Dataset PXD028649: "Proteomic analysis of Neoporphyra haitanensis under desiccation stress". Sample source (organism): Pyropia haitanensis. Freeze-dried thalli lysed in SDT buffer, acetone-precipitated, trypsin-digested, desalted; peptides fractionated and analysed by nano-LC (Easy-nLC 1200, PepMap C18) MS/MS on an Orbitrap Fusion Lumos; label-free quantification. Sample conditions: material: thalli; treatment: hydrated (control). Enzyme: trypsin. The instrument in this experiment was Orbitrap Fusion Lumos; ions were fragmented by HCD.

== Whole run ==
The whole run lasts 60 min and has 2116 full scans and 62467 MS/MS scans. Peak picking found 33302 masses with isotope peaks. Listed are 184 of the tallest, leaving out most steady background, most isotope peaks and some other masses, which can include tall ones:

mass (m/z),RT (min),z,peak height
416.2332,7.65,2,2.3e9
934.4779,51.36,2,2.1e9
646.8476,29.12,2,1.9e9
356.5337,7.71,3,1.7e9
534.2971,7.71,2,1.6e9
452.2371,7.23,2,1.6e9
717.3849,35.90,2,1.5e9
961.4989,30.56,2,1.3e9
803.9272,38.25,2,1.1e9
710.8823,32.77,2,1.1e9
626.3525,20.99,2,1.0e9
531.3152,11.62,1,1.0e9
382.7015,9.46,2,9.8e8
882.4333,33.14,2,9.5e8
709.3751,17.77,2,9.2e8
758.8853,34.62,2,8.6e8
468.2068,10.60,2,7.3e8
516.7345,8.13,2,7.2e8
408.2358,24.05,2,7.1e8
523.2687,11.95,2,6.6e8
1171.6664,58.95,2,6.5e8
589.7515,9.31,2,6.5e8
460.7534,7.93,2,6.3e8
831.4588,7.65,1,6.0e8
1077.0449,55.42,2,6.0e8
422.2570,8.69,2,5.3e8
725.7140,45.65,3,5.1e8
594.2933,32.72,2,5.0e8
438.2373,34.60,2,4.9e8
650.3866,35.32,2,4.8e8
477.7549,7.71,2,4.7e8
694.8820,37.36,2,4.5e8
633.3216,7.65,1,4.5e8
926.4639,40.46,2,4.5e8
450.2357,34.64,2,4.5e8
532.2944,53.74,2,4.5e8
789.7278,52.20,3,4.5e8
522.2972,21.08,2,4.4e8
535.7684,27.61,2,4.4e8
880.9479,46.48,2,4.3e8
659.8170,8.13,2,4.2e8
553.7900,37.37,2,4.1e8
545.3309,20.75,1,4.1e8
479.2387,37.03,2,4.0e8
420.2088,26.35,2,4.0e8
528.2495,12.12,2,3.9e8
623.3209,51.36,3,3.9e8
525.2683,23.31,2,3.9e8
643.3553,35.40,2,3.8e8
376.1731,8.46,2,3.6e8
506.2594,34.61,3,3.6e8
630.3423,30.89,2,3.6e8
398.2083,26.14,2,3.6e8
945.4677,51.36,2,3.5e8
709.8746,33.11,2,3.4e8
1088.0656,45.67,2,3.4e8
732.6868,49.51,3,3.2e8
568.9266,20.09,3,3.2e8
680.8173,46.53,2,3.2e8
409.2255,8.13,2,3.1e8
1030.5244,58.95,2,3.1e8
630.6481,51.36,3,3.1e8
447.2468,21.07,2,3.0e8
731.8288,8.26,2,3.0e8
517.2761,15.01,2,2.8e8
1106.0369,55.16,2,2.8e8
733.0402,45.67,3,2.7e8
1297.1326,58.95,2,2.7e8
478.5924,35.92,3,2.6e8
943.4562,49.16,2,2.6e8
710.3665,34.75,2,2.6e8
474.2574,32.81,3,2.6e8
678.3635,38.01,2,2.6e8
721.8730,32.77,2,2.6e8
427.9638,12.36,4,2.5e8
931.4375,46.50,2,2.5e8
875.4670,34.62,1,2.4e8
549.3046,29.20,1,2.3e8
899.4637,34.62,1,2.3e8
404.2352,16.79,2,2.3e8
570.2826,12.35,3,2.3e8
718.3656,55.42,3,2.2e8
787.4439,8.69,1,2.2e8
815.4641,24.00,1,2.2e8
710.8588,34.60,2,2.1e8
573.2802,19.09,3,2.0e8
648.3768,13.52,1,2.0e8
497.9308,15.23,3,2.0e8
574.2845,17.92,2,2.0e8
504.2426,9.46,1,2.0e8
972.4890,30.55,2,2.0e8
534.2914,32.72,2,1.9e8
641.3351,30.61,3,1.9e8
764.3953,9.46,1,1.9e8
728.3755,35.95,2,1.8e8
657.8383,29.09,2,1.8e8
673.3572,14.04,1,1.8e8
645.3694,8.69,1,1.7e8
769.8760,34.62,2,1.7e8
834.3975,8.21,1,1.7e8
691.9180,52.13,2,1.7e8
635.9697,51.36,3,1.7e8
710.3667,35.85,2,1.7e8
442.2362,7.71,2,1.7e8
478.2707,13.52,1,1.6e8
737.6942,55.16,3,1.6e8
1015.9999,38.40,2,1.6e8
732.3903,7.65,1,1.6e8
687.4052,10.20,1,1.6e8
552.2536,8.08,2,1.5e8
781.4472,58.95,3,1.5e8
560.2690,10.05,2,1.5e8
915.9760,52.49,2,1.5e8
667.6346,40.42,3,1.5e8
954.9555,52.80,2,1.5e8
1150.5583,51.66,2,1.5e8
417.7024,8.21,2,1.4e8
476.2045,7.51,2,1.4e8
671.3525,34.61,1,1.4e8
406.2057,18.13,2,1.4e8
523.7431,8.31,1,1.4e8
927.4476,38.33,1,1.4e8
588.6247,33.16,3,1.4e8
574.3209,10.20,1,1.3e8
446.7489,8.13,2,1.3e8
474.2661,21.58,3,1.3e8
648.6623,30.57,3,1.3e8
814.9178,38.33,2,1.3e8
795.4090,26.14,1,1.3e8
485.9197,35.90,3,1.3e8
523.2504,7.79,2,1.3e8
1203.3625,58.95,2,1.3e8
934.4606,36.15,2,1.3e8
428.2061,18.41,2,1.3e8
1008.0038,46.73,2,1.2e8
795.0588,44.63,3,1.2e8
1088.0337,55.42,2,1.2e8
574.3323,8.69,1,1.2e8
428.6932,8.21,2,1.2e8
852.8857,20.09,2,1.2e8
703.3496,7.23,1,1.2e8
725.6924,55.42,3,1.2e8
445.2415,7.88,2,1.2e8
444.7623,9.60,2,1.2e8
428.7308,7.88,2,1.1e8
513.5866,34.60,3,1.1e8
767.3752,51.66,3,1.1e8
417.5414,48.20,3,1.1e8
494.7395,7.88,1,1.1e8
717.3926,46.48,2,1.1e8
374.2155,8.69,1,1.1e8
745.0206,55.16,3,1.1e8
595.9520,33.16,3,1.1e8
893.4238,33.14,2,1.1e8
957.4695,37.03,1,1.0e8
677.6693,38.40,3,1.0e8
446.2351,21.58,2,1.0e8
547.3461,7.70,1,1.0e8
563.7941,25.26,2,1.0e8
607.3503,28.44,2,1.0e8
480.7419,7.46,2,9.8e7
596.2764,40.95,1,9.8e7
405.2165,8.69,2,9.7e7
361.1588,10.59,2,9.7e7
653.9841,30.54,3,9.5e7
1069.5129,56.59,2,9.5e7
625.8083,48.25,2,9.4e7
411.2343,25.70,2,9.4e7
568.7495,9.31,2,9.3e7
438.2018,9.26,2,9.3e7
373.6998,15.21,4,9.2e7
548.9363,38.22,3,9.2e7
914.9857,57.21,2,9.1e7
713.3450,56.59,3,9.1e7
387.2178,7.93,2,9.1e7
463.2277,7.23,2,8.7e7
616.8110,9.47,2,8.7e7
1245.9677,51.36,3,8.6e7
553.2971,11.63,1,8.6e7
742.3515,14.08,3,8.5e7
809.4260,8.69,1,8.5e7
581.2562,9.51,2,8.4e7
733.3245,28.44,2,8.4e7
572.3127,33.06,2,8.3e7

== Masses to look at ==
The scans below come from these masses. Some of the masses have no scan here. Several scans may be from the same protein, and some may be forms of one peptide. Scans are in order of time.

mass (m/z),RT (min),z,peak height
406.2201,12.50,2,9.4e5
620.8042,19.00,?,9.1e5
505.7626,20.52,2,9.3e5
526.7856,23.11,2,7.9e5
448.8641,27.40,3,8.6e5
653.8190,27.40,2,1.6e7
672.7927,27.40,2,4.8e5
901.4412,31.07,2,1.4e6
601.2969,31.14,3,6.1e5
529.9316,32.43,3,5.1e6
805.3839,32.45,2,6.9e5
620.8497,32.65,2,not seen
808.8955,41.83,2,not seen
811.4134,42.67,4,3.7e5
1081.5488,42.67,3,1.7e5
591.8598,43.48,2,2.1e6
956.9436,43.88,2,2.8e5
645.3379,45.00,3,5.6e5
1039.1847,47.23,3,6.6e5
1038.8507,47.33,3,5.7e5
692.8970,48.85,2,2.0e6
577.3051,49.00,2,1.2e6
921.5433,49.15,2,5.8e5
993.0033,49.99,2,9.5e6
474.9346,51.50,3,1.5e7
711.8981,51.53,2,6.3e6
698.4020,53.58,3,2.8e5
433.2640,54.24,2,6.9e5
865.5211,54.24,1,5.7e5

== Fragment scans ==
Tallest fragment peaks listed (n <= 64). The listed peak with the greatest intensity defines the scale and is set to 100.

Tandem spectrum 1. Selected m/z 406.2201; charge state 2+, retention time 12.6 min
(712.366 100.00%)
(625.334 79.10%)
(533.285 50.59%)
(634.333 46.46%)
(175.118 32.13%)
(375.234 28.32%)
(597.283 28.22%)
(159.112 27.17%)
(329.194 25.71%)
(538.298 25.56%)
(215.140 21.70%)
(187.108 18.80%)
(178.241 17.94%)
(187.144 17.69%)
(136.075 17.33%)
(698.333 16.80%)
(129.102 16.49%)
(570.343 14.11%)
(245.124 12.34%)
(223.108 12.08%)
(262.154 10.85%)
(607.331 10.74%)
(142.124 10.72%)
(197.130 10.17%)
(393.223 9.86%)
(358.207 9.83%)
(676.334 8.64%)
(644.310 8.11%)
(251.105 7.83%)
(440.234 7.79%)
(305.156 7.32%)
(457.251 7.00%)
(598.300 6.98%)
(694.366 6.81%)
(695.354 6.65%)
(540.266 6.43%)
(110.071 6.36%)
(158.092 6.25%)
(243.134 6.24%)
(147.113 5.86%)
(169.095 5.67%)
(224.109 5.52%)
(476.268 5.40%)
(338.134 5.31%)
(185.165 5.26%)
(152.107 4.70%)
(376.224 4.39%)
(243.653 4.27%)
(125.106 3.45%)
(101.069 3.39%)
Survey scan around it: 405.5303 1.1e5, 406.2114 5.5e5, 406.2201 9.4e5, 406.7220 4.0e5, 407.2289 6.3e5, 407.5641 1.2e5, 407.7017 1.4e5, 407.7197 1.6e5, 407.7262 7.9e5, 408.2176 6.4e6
Assigned peaks: y(1) (175.12); y(2) (262.15); y(3) (375.23); y(4) (538.30); y(5) (625.33); y(6) (712.37); b(2) (187.11); y(1)-NH3 (158.09); y(2)-NH3 (245.12); y(3)-NH3 (358.21); y(5)-H2O (607.33); b(2)-H2O (169.10); a(2) (159.11); int(SY-CO) (223.11); int(SY) (251.11); int(SSY) (338.13); imm(Y) (136.08)
Best candidate: VSSYLSR
P(correct): 0.99
Other possibilities: none

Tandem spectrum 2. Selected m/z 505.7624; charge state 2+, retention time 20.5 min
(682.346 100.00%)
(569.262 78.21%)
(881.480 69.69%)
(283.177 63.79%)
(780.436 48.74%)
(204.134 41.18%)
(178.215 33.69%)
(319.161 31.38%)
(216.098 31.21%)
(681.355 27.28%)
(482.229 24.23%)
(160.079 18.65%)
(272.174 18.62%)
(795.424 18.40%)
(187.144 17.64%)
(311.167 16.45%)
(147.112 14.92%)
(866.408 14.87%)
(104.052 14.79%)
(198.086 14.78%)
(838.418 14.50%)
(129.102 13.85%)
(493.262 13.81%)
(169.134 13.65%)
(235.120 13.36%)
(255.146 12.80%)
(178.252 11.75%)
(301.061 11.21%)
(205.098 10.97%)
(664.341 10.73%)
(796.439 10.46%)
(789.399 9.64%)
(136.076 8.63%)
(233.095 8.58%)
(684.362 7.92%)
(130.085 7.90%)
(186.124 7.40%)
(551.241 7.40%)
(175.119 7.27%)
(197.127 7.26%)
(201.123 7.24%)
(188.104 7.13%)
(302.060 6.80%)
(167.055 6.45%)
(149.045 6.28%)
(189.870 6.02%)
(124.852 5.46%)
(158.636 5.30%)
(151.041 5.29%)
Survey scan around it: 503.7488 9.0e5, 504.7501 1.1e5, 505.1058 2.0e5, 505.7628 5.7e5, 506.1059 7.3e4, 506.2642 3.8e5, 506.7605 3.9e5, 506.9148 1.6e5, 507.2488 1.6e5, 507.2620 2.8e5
Assigned peaks: y(1) (147.11); y(2) (204.13); y(3) (319.16); y(4) (482.23); y(5) (569.26); y(6) (682.35); y(7) (795.42); b(3) (216.10); y(1)-H2O (129.10); y(1)-NH3 (130.09); y(2)-H2O (186.12); y(5)-H2O (551.24); y(6)-H2O (664.34); b(3)-H2O (198.09); b(4)-H2O (311.17); a(3) (188.10); int(IS) (201.12); imm(Y) (136.08)
Best candidate: GGTIISYDGK
P(correct): 0.99
Other possibilities: none

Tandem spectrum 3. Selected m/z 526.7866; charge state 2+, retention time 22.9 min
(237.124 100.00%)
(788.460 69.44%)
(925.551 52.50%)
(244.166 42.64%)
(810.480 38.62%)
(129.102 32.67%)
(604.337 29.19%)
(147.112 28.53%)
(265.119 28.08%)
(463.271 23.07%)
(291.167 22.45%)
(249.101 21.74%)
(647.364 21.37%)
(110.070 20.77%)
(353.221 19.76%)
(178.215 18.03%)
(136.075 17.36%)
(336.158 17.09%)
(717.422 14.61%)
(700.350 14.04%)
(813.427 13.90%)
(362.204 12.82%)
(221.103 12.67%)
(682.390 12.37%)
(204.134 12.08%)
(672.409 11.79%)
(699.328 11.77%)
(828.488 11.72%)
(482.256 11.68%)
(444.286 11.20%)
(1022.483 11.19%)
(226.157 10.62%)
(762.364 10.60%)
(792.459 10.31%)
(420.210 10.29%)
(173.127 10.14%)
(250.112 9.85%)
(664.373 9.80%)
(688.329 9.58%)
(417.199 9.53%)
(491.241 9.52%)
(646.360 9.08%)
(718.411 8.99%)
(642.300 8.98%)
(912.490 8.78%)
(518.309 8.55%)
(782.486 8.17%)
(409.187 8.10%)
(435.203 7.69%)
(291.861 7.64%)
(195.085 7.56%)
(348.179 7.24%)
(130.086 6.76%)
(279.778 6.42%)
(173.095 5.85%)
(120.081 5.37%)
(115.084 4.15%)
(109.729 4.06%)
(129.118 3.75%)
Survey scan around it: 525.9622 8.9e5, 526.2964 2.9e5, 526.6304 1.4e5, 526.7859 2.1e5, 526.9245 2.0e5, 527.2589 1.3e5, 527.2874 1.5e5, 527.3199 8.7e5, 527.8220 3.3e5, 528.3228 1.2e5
Assigned peaks: y(1) (147.11); y(2) (204.13); y(3) (291.17); y(4) (362.20); y(5) (491.24); y(6) (604.34); y(7) (717.42); y(8) (788.46); b(2) (265.12); b(3) (336.16); y(1)-H2O (129.10); y(1)-NH3 (130.09); a(2) (237.12); imm(Y) (136.08)
Best candidate: TYAIIEASGK
P(correct): 0.99
Other possibilities: none

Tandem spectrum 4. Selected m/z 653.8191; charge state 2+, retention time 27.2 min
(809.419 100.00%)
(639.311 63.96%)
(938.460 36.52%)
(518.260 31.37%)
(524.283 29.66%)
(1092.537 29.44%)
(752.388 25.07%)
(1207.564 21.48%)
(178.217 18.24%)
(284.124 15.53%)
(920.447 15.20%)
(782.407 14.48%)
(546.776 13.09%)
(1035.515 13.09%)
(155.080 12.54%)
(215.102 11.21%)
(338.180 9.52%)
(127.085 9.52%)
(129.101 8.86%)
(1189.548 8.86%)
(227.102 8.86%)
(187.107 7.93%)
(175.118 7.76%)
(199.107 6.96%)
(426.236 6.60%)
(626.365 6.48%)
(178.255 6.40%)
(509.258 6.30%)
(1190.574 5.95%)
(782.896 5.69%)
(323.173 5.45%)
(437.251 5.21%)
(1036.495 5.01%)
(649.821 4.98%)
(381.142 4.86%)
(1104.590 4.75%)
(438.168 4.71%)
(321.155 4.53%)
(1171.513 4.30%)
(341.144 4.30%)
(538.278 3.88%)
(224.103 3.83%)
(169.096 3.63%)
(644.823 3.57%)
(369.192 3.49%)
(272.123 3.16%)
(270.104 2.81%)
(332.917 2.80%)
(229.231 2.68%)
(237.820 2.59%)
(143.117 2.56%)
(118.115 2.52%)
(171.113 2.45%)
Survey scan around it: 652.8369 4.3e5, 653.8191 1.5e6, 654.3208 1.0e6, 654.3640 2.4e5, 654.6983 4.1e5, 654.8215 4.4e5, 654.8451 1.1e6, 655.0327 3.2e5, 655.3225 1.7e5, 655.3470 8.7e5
Assigned peaks: y(1) (175.12); y(2) (338.18); y(3) (437.25); y(4) (524.28); y(5) (639.31); y(6) (752.39); y(7) (809.42); y(8) (938.46); y(9) (1035.52); y(9)(2+) (518.26); y(10) (1092.54); y(10)(2+) (546.78); y(11) (1207.56); b(2) (215.10); b(3) (272.12); y(2)-NH3 (321.16); y(8)-H2O (920.45); y(9)-H2O(2+) (509.26); y(11)-H2O (1189.55); a(2) (187.11); precursor-H2O(2+) (644.82); int(GP-CO) (127.09); int(GI-CO) (143.12); int(GP) (155.08); int(GI) (171.11); int(PE-CO) (199.11); int(PE) (227.10); int(GPE) (284.12); int(GPEG) (341.14)
Best candidate: VDGPEGIDSVYR
P(correct): 0.99
Other possibilities: none

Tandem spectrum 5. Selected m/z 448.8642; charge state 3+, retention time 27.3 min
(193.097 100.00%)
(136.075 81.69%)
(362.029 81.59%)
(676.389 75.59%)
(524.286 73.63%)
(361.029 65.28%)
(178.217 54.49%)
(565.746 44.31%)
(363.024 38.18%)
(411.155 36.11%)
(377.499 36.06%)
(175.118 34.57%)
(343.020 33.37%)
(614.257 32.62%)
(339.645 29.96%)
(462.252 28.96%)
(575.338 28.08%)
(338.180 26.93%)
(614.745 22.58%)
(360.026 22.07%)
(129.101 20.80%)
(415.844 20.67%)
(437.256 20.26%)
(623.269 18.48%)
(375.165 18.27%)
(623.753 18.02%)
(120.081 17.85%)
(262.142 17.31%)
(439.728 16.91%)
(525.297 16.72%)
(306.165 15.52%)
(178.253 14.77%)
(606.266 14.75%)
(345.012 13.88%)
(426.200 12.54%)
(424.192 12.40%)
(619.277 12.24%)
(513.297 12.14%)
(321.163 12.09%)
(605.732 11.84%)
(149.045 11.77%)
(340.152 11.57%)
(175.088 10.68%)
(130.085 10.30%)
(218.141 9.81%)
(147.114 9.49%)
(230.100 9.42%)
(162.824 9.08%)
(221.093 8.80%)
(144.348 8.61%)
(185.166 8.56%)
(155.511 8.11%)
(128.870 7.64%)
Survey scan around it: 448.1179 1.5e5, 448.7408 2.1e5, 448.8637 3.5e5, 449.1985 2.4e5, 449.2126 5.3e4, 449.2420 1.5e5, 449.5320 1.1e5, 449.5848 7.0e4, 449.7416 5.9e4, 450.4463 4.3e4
Compared with scan 4, this peptide measures about 37.95 Da heavier. The peaks in common include that scan's y(1), y(2), y(3) and y(4). Moved by the same mass, divided by the ion's charge: that scan's y(10)(2+) to 565.75.
Assigned peaks: y(1) (175.12); y(2) (338.18); y(3) (437.26); y(4) (524.29); y(7)(2+) (424.19); y(10)(2+) (565.75); y(10)(3+) (377.50); y(11)(2+) (623.27); y(11)(3+) (415.84); y(2)-NH3 (321.16); y(11)-H2O(2+) (614.26); y(11)-NH3(2+) (614.75); imm(Y) (136.08)
Best candidate: VDGPEGIDSVYR, carrying a calcium ion in place of two protons (+37.947 Da) at an undetermined site
P(correct): 0.90
Other possibilities: none

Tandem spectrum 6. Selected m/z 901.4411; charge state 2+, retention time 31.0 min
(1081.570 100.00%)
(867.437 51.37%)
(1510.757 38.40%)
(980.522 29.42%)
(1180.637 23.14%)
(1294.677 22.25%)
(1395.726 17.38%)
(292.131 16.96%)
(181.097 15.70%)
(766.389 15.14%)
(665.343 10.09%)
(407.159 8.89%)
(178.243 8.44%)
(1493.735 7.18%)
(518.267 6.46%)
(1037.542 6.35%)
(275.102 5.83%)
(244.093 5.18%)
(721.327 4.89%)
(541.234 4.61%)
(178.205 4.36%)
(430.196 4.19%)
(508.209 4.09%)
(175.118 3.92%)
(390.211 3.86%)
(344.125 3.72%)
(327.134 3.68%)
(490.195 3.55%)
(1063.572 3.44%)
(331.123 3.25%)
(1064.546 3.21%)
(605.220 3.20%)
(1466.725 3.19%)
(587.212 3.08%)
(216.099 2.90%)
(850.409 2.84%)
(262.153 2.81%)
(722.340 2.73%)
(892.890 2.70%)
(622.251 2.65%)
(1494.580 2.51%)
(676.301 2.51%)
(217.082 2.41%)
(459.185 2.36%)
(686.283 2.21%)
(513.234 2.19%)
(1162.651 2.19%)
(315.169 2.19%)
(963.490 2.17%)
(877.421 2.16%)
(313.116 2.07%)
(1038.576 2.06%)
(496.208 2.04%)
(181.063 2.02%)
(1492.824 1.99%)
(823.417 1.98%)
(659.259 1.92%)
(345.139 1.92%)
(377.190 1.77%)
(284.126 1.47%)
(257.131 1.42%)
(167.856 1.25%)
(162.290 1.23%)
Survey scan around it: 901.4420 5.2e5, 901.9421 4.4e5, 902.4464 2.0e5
Assigned peaks: y(1) (175.12); y(2) (262.15); y(3) (390.21); y(4) (518.27); y(5) (665.34); y(6) (766.39); y(7) (867.44); y(8) (980.52); y(9) (1081.57); y(10) (1180.64); y(11) (1294.68); y(12) (1395.73); y(13) (1510.76); b(2) (292.13); b(3) (407.16); b(4) (508.21); b(5) (622.25); b(6) (721.33); y(7)-NH3 (850.41); y(8)-NH3 (963.49); y(9)-NH3 (1064.55); y(13)-NH3 (1493.74); b(2)-NH3 (275.10); b(4)-H2O (490.20); b(5)-NH3 (605.22); int(TN) (216.10); int(DT) (217.08); int(QD) (244.09); int(TNV) (315.17); int(DTNV) (430.20); int(QDTN) (459.19)
Best candidate: YQDTNVTITTFQQSR
P(correct): 0.99
Other possibilities: none

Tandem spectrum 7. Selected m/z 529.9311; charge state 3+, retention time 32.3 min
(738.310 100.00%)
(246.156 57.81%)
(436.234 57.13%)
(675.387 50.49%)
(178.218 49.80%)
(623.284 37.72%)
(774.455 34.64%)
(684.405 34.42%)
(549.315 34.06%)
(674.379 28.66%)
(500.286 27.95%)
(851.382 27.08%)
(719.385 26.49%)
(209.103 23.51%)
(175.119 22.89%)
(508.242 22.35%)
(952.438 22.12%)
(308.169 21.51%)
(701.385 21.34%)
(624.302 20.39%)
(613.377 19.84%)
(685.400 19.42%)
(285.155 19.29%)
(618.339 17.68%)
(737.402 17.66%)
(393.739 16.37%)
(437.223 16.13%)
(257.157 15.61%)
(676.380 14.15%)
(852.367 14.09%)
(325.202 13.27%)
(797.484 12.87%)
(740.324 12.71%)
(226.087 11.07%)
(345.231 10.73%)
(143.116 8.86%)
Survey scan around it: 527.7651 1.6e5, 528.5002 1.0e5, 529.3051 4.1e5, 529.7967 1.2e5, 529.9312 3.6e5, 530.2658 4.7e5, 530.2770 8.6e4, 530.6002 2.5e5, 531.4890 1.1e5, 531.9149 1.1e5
Assigned peaks: y(1) (175.12); y(2) (246.16); y(4) (508.24); y(5) (623.28); y(6) (738.31); y(7) (851.38); y(8) (952.44); b(2) (209.10); b(3) (308.17); b(4) (436.23); b(5) (549.32); b(7) (737.40); b(6)-H2O (618.34); b(7)-H2O (719.39)
Best candidate: HAVQLSTIDDFDAR
P(correct): 0.99
Other possibilities: none

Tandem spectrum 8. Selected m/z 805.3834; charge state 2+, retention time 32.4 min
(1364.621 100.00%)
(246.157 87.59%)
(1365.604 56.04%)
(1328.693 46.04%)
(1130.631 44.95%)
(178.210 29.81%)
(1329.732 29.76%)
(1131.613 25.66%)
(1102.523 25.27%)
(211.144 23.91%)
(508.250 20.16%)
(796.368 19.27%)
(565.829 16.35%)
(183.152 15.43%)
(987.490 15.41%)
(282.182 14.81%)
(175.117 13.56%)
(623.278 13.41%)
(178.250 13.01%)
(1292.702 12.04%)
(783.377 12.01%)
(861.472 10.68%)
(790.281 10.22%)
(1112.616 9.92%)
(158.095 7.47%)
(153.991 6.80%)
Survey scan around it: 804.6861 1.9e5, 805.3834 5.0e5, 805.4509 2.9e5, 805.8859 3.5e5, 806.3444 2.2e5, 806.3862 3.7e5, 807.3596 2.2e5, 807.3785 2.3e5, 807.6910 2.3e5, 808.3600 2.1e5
Assigned peaks: y(1) (175.12); y(2) (246.16); y(4) (508.25); y(5) (623.28); b(9) (987.49); b(10) (1102.52); b(12) (1364.62); y(1)-NH3 (158.10); precursor-H2O(2+) (796.37)
Best candidate: HAVQLSTIDDFDAR with a sodium ion in place of a proton (+21.982 Da); the site is not settled
P(correct): 0.40
Other possibilities: none

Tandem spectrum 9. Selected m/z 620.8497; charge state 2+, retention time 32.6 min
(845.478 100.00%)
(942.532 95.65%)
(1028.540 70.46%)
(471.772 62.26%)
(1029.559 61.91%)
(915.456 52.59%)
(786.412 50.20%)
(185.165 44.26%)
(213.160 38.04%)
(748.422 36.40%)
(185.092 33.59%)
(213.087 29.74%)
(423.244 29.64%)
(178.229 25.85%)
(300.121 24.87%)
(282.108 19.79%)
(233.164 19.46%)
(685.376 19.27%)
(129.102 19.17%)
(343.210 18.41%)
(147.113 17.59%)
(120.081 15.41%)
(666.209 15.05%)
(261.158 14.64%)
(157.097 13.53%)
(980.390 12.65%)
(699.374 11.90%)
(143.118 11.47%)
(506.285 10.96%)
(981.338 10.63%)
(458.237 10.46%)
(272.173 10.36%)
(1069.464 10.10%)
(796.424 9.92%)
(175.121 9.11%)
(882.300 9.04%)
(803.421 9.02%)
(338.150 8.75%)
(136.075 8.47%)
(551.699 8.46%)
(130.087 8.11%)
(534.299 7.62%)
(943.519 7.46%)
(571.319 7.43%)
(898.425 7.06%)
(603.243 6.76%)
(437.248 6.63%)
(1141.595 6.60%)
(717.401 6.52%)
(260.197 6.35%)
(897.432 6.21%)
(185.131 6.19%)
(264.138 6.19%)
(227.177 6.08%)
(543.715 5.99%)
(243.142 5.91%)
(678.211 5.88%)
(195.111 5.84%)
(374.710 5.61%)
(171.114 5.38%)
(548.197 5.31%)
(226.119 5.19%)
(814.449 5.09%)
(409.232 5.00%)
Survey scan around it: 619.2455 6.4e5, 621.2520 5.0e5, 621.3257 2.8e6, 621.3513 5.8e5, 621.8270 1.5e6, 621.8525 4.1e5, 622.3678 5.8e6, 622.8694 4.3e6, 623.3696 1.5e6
Assigned peaks: y(1) (175.12); y(2) (272.17); y(3) (343.21); y(4) (458.24); y(5) (571.32); y(7) (786.41); y(8) (915.46); y(9) (1028.54); b(2) (213.16); y(8)-NH3 (898.43); a(2) (185.17)
Best candidate: VLLETNLDAPR
P(correct): 0.99
Other possibilities: none
Probably co-isolated: DPSPPPLEYVK/2 at m/z 621.33, with y(1) (147.11); b(2) (213.09); b(3) (300.12); y(6) (748.42); y(7) (845.48); y(8) (942.53); y(9) (1029.56)

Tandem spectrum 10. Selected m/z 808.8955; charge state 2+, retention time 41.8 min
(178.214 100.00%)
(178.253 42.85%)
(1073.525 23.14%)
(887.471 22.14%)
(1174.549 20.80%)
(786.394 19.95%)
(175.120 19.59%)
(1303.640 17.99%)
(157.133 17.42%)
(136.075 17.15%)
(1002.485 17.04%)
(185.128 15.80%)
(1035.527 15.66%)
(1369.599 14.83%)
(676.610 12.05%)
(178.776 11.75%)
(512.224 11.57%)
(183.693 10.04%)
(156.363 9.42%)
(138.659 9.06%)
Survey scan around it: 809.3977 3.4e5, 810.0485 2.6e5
Assigned peaks: y(1) (175.12); y(7) (887.47); y(8) (1002.49); y(9) (1073.53); y(11) (1303.64); b(2) (185.13); a(2) (157.13); imm(Y) (136.08)
Best candidate: ALEETADTYTFLSR
P(correct): 0.90
Other possibilities: none

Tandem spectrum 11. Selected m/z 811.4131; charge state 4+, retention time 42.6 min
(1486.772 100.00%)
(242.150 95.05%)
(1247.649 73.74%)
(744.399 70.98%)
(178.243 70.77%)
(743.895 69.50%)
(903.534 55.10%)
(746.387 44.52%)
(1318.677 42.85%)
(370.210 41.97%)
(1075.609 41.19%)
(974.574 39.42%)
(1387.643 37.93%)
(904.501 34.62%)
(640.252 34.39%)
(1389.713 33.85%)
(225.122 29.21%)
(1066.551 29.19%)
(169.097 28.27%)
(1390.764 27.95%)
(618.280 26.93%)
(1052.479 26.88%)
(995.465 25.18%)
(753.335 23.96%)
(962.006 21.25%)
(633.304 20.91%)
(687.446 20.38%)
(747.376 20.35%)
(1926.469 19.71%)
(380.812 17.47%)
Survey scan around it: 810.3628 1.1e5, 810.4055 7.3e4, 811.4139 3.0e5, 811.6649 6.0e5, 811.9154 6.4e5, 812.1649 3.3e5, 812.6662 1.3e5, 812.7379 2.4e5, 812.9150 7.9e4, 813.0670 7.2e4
Assigned peaks: y(6) (687.45); y(10) (1075.61); y(12) (1247.65); y(13) (1318.68); y(14) (1389.71); y(15) (1486.77); y(15)(2+) (743.90); b(2) (242.15); b(3) (370.21); b(2)-NH3 (225.12); int(PA) (169.10); int(PYDEL) (618.28); y(15)(2+) 13C (744.40)
Best candidate: IQQPDANMLKPYDELPAAGDTASEGELLKK
P(correct): 0.90
Other possibilities: none

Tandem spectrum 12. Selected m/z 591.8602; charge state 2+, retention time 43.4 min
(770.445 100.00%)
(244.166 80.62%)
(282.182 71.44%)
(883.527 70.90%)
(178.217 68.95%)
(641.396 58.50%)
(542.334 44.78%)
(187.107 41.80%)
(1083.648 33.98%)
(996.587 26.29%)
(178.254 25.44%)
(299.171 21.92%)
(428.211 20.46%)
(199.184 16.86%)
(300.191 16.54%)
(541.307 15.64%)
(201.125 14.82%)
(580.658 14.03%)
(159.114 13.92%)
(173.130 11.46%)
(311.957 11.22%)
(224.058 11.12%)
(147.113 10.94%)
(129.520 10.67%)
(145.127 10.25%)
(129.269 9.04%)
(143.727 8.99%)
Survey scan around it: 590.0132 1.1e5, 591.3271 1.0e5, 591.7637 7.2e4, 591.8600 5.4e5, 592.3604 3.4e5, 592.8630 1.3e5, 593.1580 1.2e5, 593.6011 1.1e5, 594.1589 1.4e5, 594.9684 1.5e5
Assigned peaks: y(1) (147.11); y(2) (244.17); y(5) (542.33); y(7) (770.45); y(8) (883.53); y(10) (1083.65); b(2) (187.11); b(3) (300.19); b(6) (641.40); b(3)-H2O (282.18); a(2) (159.11); int(SL-CO) (173.13); int(SL) (201.13); int(VAQ) (299.17)
Best candidate: VSLLEVAQVPK
P(correct): 0.99
Other possibilities: none

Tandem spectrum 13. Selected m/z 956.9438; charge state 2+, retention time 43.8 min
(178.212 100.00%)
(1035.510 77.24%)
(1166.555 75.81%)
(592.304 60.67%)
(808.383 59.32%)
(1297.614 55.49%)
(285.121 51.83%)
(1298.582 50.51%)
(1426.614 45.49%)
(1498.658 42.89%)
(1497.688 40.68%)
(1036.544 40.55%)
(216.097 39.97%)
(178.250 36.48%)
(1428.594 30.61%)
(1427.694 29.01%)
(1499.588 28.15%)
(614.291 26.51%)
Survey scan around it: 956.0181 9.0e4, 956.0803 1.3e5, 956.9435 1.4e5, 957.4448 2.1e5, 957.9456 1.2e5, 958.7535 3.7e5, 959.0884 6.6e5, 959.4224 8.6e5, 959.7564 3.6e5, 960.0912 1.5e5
Assigned peaks: y(5) (592.30); y(7) (808.38); y(9) (1035.51); y(10) (1166.56); y(12) (1426.61); y(13) (1497.69); b(2) (216.10); b(3)-H2O (285.12)
Best candidate: SQSLAEMMNITDTSTQR
P(correct): 0.90
Other possibilities: none

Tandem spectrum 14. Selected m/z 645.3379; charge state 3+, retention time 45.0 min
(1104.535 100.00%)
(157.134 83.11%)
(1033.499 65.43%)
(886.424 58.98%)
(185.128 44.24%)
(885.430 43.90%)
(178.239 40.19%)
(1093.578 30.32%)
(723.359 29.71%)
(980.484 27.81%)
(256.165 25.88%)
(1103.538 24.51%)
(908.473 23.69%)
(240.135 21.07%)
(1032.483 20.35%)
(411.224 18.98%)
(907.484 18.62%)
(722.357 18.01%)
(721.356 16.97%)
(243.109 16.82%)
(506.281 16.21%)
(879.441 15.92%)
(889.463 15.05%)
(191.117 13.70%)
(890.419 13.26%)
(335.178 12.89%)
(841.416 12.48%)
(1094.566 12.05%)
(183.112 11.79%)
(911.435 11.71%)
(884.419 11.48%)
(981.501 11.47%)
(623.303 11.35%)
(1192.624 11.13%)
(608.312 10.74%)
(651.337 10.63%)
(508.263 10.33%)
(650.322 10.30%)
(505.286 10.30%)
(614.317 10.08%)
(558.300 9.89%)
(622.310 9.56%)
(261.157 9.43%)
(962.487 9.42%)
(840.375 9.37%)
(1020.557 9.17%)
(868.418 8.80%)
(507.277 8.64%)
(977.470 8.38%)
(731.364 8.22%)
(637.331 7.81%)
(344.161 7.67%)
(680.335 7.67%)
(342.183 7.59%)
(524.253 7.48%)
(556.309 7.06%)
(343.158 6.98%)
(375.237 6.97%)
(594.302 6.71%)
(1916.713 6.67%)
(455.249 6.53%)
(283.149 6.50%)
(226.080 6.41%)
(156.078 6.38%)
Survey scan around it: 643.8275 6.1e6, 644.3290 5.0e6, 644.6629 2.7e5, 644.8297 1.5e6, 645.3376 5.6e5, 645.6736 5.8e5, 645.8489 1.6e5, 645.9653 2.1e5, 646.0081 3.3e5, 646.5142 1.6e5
Assigned peaks: y(1) (156.08); y(2) (243.11); y(3) (344.16); y(5) (594.30); y(8) (879.44); y(9) (980.48); y(10) (1093.58); y(11) (1192.62); b(6) (614.32); b(3)-H2O (240.14)
Best candidate: GSILENQVITGDLHITSH
P(correct): 0.98
Other possibilities: none

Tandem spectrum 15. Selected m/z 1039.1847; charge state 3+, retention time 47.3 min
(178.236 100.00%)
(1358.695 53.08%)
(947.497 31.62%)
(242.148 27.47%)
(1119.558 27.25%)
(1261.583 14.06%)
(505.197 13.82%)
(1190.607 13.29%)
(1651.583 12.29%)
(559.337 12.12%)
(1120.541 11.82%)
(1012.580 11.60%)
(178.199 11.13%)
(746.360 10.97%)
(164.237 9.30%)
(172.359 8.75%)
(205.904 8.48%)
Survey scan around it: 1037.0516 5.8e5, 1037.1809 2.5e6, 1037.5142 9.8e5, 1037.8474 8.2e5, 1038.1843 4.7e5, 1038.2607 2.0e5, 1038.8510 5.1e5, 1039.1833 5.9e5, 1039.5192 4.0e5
Assigned peaks: y(5) (559.34); y(9) (947.50); y(11) (1119.56); y(12) (1190.61); y(14) (1358.70); b(2) (242.15)
Best candidate: IQQPDANMLKPYDELPAAGDTASEGELLK isolated at M+1
P(correct): 0.60
Other possibilities: none

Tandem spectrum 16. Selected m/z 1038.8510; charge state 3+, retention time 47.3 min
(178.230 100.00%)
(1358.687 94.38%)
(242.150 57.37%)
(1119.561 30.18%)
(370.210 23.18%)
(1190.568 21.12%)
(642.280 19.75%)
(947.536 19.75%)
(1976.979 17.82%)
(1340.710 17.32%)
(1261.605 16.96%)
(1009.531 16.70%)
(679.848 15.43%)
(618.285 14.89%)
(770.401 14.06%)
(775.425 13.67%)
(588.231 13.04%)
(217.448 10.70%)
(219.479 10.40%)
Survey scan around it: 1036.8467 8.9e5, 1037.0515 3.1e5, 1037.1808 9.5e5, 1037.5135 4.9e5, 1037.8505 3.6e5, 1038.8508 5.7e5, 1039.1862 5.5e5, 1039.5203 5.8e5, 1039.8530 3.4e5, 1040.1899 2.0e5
Relative to scan 11, the neutral mass is about 128.09 Da lighter. Recurring here: that scan's b(2) and b(3). Moved by the same mass, divided by the ion's charge: scan 11's y(12) to 1119.56 (y(11) here), y(15) to 1358.69 (y(14) here), y(15)(2+) to 679.85 (y(14)(2+) here).
Assigned peaks: y(7) (775.43); y(11) (1119.56); y(14) (1358.69); y(14)(2+) (679.85); b(2) (242.15); b(3) (370.21)
Best candidate: IQQPDANMLKPYDELPAAGDTASEGELLK
P(correct): 0.90
Other possibilities: none

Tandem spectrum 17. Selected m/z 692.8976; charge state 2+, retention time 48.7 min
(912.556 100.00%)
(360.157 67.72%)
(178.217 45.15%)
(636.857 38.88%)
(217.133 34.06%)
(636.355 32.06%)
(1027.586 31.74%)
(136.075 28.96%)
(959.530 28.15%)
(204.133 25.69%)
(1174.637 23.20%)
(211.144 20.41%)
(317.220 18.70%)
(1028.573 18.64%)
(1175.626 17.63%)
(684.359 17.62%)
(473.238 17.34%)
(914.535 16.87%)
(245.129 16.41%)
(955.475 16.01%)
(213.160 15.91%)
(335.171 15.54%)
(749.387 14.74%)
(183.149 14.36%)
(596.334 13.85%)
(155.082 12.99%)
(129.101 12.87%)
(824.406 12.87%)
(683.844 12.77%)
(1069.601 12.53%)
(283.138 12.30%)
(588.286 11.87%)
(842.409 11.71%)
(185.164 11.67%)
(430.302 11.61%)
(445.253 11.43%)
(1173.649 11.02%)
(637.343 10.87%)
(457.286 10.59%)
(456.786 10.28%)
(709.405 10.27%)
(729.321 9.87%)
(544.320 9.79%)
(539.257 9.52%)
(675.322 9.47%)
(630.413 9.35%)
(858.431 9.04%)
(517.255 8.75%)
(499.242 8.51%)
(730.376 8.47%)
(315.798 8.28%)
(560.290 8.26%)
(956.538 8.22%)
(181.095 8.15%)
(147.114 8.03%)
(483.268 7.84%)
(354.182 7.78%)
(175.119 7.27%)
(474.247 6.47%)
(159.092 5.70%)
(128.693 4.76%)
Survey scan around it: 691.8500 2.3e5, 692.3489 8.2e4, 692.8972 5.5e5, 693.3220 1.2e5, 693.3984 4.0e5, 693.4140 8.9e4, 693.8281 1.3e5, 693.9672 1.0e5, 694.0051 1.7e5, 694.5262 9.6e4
Assigned peaks: y(1) (147.11); y(2) (204.13); y(3) (317.22); y(4) (430.30); y(6) (630.41); y(9) (912.56); y(9)(2+) (456.79); y(10) (1027.59); y(11) (1174.64); y(12)(2+) (636.36); b(2) (211.14); b(4) (473.24); b(8) (842.41); b(9) (955.48); y(1)-H2O (129.10); b(8)-H2O (824.41); a(2) (183.15); int(PGQ) (283.14); int(PFD) (360.16); y(9)(2+) 13C (457.29); y(12)(2+) 13C (636.86)
Best candidate: IPFDPGQSIILGK
P(correct): 0.99
Other possibilities: none

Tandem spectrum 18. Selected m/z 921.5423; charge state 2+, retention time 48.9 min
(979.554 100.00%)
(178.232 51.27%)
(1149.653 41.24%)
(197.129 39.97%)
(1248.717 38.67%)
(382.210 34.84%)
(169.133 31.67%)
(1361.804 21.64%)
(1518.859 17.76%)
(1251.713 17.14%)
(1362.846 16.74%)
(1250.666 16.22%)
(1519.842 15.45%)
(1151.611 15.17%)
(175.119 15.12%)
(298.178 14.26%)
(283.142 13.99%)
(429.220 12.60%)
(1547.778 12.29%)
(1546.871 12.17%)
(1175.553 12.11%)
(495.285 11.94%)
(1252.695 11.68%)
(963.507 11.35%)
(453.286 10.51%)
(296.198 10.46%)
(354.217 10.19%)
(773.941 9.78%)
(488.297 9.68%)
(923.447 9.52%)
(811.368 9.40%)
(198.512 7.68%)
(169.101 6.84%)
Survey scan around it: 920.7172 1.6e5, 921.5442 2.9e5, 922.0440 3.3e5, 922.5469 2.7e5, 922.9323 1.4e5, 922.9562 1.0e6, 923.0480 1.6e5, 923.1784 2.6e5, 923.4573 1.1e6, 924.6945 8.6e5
Assigned peaks: y(1) (175.12); y(9) (979.55); y(11) (1149.65); y(12) (1248.72); y(13) (1361.80); b(2) (197.13); b(4) (382.21); a(2) (169.13); int(PAN) (283.14)
Best candidate: VPANVIVGLPPGAVFVHR
P(correct): 0.90
Other possibilities: none

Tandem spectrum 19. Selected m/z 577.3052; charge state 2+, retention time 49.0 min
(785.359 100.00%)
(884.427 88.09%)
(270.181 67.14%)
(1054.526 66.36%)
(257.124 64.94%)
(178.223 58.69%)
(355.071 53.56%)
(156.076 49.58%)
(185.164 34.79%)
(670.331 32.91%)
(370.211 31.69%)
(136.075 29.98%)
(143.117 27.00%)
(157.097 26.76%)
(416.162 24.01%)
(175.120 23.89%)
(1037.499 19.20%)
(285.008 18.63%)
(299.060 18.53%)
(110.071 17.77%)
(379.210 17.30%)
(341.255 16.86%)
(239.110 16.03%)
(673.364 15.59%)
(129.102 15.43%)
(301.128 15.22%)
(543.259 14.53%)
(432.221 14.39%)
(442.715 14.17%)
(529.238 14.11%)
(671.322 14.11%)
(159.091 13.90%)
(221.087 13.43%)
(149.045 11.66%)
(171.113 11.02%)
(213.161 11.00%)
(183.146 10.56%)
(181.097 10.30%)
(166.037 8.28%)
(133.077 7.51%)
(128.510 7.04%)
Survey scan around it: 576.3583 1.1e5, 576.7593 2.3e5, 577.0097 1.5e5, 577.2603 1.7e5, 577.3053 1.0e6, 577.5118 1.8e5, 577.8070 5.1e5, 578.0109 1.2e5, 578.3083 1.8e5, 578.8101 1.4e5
Assigned peaks: y(1) (156.08); y(2) (257.12); y(3) (370.21); y(5) (670.33); y(6) (785.36); y(7) (884.43); y(7)(2+) (442.72); y(9) (1054.53); b(2) (157.10); b(3) (270.18); y(2)-H2O (239.11); y(9)-NH3 (1037.50); a(2) (129.10); int(GL-CO) (143.12); int(GL) (171.11); int(LV-CO) (185.16); int(LV) (213.16); int(NW) (301.13); int(DNWL) (529.24); imm(H) (110.07); imm(W) (159.09)
Best candidate: VGLVDNWLTH
P(correct): 0.99
Other possibilities: none

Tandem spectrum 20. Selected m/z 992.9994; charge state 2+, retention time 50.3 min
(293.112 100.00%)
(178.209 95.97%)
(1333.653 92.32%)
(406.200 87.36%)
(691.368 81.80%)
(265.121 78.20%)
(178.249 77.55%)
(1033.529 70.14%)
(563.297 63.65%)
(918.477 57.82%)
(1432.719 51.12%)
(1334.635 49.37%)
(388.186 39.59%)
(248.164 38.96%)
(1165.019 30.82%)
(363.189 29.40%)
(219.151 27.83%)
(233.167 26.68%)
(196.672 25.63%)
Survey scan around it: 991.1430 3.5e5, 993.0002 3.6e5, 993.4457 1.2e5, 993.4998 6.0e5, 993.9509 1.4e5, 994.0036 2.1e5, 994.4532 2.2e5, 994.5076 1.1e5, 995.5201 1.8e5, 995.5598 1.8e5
Assigned peaks: y(2) (248.16); y(3) (363.19); y(5) (563.30); y(7) (691.37); y(9) (918.48); y(10) (1033.53); y(13) (1333.65); y(14) (1432.72); b(2) (293.11); b(3) (406.20); b(3)-H2O (388.19); b(12)-NH3 (1334.64); a(2) (265.12)
Best candidate: EYLFVSNVDNLGATVDTK
P(correct): 0.99
Other possibilities: none

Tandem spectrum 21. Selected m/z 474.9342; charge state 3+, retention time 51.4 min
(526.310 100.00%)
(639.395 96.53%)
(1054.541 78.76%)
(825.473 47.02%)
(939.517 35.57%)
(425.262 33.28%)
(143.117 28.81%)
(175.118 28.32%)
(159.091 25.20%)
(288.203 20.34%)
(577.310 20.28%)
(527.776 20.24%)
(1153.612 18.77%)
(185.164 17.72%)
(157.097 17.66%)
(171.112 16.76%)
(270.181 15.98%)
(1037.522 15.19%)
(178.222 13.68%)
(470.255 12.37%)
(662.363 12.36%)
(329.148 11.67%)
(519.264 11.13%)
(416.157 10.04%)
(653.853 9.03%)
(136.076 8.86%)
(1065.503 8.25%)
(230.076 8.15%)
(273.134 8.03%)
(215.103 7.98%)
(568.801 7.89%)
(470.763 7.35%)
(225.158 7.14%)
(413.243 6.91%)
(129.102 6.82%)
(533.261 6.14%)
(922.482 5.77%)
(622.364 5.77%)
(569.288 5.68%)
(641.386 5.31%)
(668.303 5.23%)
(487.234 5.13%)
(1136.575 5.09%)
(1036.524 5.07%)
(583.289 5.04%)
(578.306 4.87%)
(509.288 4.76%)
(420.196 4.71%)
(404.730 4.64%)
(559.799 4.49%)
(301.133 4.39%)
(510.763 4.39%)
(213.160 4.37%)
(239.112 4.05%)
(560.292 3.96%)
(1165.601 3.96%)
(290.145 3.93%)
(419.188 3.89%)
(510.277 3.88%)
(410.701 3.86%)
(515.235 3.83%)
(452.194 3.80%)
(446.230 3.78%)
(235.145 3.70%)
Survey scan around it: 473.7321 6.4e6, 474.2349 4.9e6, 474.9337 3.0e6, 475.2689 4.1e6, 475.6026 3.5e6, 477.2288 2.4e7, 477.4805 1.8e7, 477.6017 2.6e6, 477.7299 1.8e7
Compared with scan 19, this peptide measures about 269.18 Da heavier. The peaks in common include that scan's b(2) and b(3). Moved by the same mass: scan 19's y(1) to 425.26 (y(3) here), y(2) to 526.31 (y(4) here), y(3) to 639.40 (y(5) here), y(5) to 939.52 (y(7) here), y(6) to 1054.54 (y(8) here).
Assigned peaks: y(1) (175.12); y(2) (288.20); y(3) (425.26); y(4) (526.31); y(5) (639.40); y(6) (825.47); y(6)(2+) (413.24); y(7) (939.52); y(8) (1054.54); y(8)(2+) (527.78); y(9) (1153.61); y(9)(2+) (577.31); y(11)(2+) (662.36); b(2) (157.10); b(3) (270.18); y(4)-NH3 (509.29); y(5)-NH3 (622.36); y(6)-NH3(2+) (404.73); y(7)-NH3 (922.48); y(8)-H2O (1036.52); y(8)-NH3 (1037.52); y(8)-NH3(2+) (519.26); y(9)-NH3 (1136.58); y(9)-NH3(2+) (568.80); y(11)-NH3(2+) (653.85); a(2) (129.10); int(GL-CO) (143.12); int(GL) (171.11); int(LV-CO) (185.16); int(LV) (213.16); int(VD) (215.10); int(DN) (230.08); int(TH) (239.11); int(VDN) (329.15); int(DNW) (416.16); imm(W) (159.09)
Best candidate: VGLVDNWLTHIR
P(correct): 0.99
Other possibilities: none

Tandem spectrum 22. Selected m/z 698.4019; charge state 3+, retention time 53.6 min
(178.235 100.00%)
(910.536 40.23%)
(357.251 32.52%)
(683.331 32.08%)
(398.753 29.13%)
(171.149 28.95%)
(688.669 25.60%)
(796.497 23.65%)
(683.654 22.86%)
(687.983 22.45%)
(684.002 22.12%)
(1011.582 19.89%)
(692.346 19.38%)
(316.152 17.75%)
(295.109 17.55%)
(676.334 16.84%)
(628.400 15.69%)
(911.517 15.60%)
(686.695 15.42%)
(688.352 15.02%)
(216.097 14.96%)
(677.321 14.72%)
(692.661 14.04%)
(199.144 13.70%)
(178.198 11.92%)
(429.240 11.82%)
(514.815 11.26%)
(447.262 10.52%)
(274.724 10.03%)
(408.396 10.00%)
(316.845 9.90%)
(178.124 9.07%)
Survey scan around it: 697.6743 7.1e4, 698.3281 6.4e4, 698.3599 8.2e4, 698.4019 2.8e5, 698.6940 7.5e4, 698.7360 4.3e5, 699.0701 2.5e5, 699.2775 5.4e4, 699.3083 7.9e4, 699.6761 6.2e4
Assigned peaks: y(3) (357.25); y(6) (628.40); y(8) (796.50); y(8)(2+) (398.75); y(10) (910.54); y(11) (1011.58); b(2) (199.14); y(10)-NH3(2+) (447.26); a(2) (171.15); int(TGG) (216.10); int(SLD) (316.15)
Best candidate: VVSLDLSTPGLTGGPAASLPLK
P(correct): 0.90
Other possibilities: none

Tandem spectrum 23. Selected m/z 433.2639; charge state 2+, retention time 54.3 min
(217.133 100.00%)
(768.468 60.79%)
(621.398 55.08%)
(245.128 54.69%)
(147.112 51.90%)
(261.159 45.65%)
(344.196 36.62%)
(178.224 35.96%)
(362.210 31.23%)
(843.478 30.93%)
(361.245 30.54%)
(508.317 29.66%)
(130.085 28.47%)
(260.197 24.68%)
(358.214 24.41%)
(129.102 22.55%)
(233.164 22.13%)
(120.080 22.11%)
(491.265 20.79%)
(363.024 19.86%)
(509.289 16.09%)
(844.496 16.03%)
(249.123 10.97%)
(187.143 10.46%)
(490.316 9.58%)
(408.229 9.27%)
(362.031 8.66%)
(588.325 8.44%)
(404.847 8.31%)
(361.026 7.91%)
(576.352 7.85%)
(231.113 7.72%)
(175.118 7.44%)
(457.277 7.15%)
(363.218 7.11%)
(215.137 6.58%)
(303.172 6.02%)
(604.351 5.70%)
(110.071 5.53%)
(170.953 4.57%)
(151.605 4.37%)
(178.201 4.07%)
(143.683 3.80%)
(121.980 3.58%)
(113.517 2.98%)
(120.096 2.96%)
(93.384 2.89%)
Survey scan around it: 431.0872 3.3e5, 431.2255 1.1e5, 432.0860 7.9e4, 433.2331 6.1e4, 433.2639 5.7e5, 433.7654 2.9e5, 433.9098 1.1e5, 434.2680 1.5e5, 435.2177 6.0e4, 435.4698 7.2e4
Assigned peaks: y(1) (147.11); y(2) (260.20); y(3) (361.25); y(4) (508.32); y(5) (621.40); y(6) (768.47); b(2) (245.13); b(3) (358.21); y(1)-H2O (129.10); y(1)-NH3 (130.09); b(5)-H2O (588.33); a(2) (217.13); int(TI-CO) (187.14); int(TI) (215.14); int(FT-H2O) (231.11); int(FL-CO) (233.16); int(FT) (249.12); int(FL) (261.16); int(LFT-H2O) (344.20); int(LFT) (362.21); int(FLF) (408.23); imm(F) (120.08)
Best candidate: PFLFTIK
P(correct): 0.99
Other possibilities: none

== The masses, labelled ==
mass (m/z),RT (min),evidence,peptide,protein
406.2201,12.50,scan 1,VSSYLSR,glugp
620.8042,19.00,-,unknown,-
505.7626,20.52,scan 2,GGTIISYDGK,glugp
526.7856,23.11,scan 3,TYAIIEASGK,rpl21
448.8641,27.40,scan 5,VDGPEGIDSVYR with a calcium ion in place of two protons (+37.947 Da) (unlocalised),Uncharacterized protein (A0ACC3BJJ8)
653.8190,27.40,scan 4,VDGPEGIDSVYR,Uncharacterized protein (A0ACC3BJJ8)
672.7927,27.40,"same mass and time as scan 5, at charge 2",VDGPEGIDSVYR with a calcium ion in place of two protons (+37.947 Da); the site is not settled,Uncharacterized protein (A0ACC3BJJ8)
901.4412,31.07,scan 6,YQDTNVTITTFQQSR,glugp
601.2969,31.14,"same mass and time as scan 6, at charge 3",YQDTNVTITTFQQSR,glugp
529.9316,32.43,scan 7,HAVQLSTIDDFDAR,Uncharacterized protein (A0ACC3BJJ8)
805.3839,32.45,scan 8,HAVQLSTIDDFDAR with a sodium ion in place of a proton (+21.982 Da) (unlocalised) (only a guess),"Uncharacterized protein (A0ACC3BJJ8), if the peptide is right"
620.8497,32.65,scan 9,VLLETNLDAPR,Uncharacterized protein (A0ACC3BNJ2)
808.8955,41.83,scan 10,ALEETADTYTFLSR,Uncharacterized protein (A0ACC3BNJ2)
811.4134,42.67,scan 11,IQQPDANMLKPYDELPAAGDTASEGELLKK,glugp
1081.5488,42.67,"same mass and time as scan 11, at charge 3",IQQPDANMLKPYDELPAAGDTASEGELLKK,glugp
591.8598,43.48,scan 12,VSLLEVAQVPK,glugp
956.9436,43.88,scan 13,SQSLAEMMNITDTSTQR,a variant or close relative of glugp
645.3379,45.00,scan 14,GSILENQVITGDLHITSH,glugp
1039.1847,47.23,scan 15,IQQPDANMLKPYDELPAAGDTASEGELLK isolated at M+1 (uncertain),"glugp, if the peptide is right"
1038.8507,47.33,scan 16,IQQPDANMLKPYDELPAAGDTASEGELLK,glugp
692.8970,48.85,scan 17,IPFDPGQSIILGK,rpl21
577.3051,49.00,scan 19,VGLVDNWLTH,Uncharacterized protein (A0ACC3BJJ8)
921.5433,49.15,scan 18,VPANVIVGLPPGAVFVHR,Uncharacterized protein (A0ACC3BJJ8)
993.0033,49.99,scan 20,EYLFVSNVDNLGATVDTK,glugp
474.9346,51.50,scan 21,VGLVDNWLTHIR,Uncharacterized protein (A0ACC3BJJ8)
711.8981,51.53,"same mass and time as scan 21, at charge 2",VGLVDNWLTHIR,Uncharacterized protein (A0ACC3BJJ8)
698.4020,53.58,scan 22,VVSLDLSTPGLTGGPAASLPLK,Uncharacterized protein (A0ACC3BNJ2)
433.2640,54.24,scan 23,PFLFTIK,psbO
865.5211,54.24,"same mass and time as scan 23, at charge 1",PFLFTIK,psbO

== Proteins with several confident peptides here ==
- Scans 1, 2, 6, 11, 12, 13, 14, 16 and 20: 9 peptides of UTP--glucose-1-phosphate uridylyltransferase (glugp, A0A1J0I8U6, Pyropia haitanensis) or of its close relatives. Scan 15 may belong here too.
- Scans 3 and 17: 2 peptides of Large ribosomal subunit protein bL21c (rpl21, M9PRZ0, Pyropia haitanensis). These scans cover residues 2-11 and 26-38 of its 104 residues.
- Scans 4, 5, 7, 18, 19 and 21: 5 peptides of Uncharacterized protein (I4F81_000591, A0ACC3BJJ8, Pyropia yezoensis). These scans cover residues 98-115, 164-175, 181-194 and 247-258 of its 274 residues. Scan 8 may belong here too.
- Scans 9, 10 and 22: 3 peptides of Uncharacterized protein (I4F81_002158, A0ACC3BNJ2, Pyropia yezoensis). These scans cover residues 314-324, 327-348 and 744-757 of its 769 residues.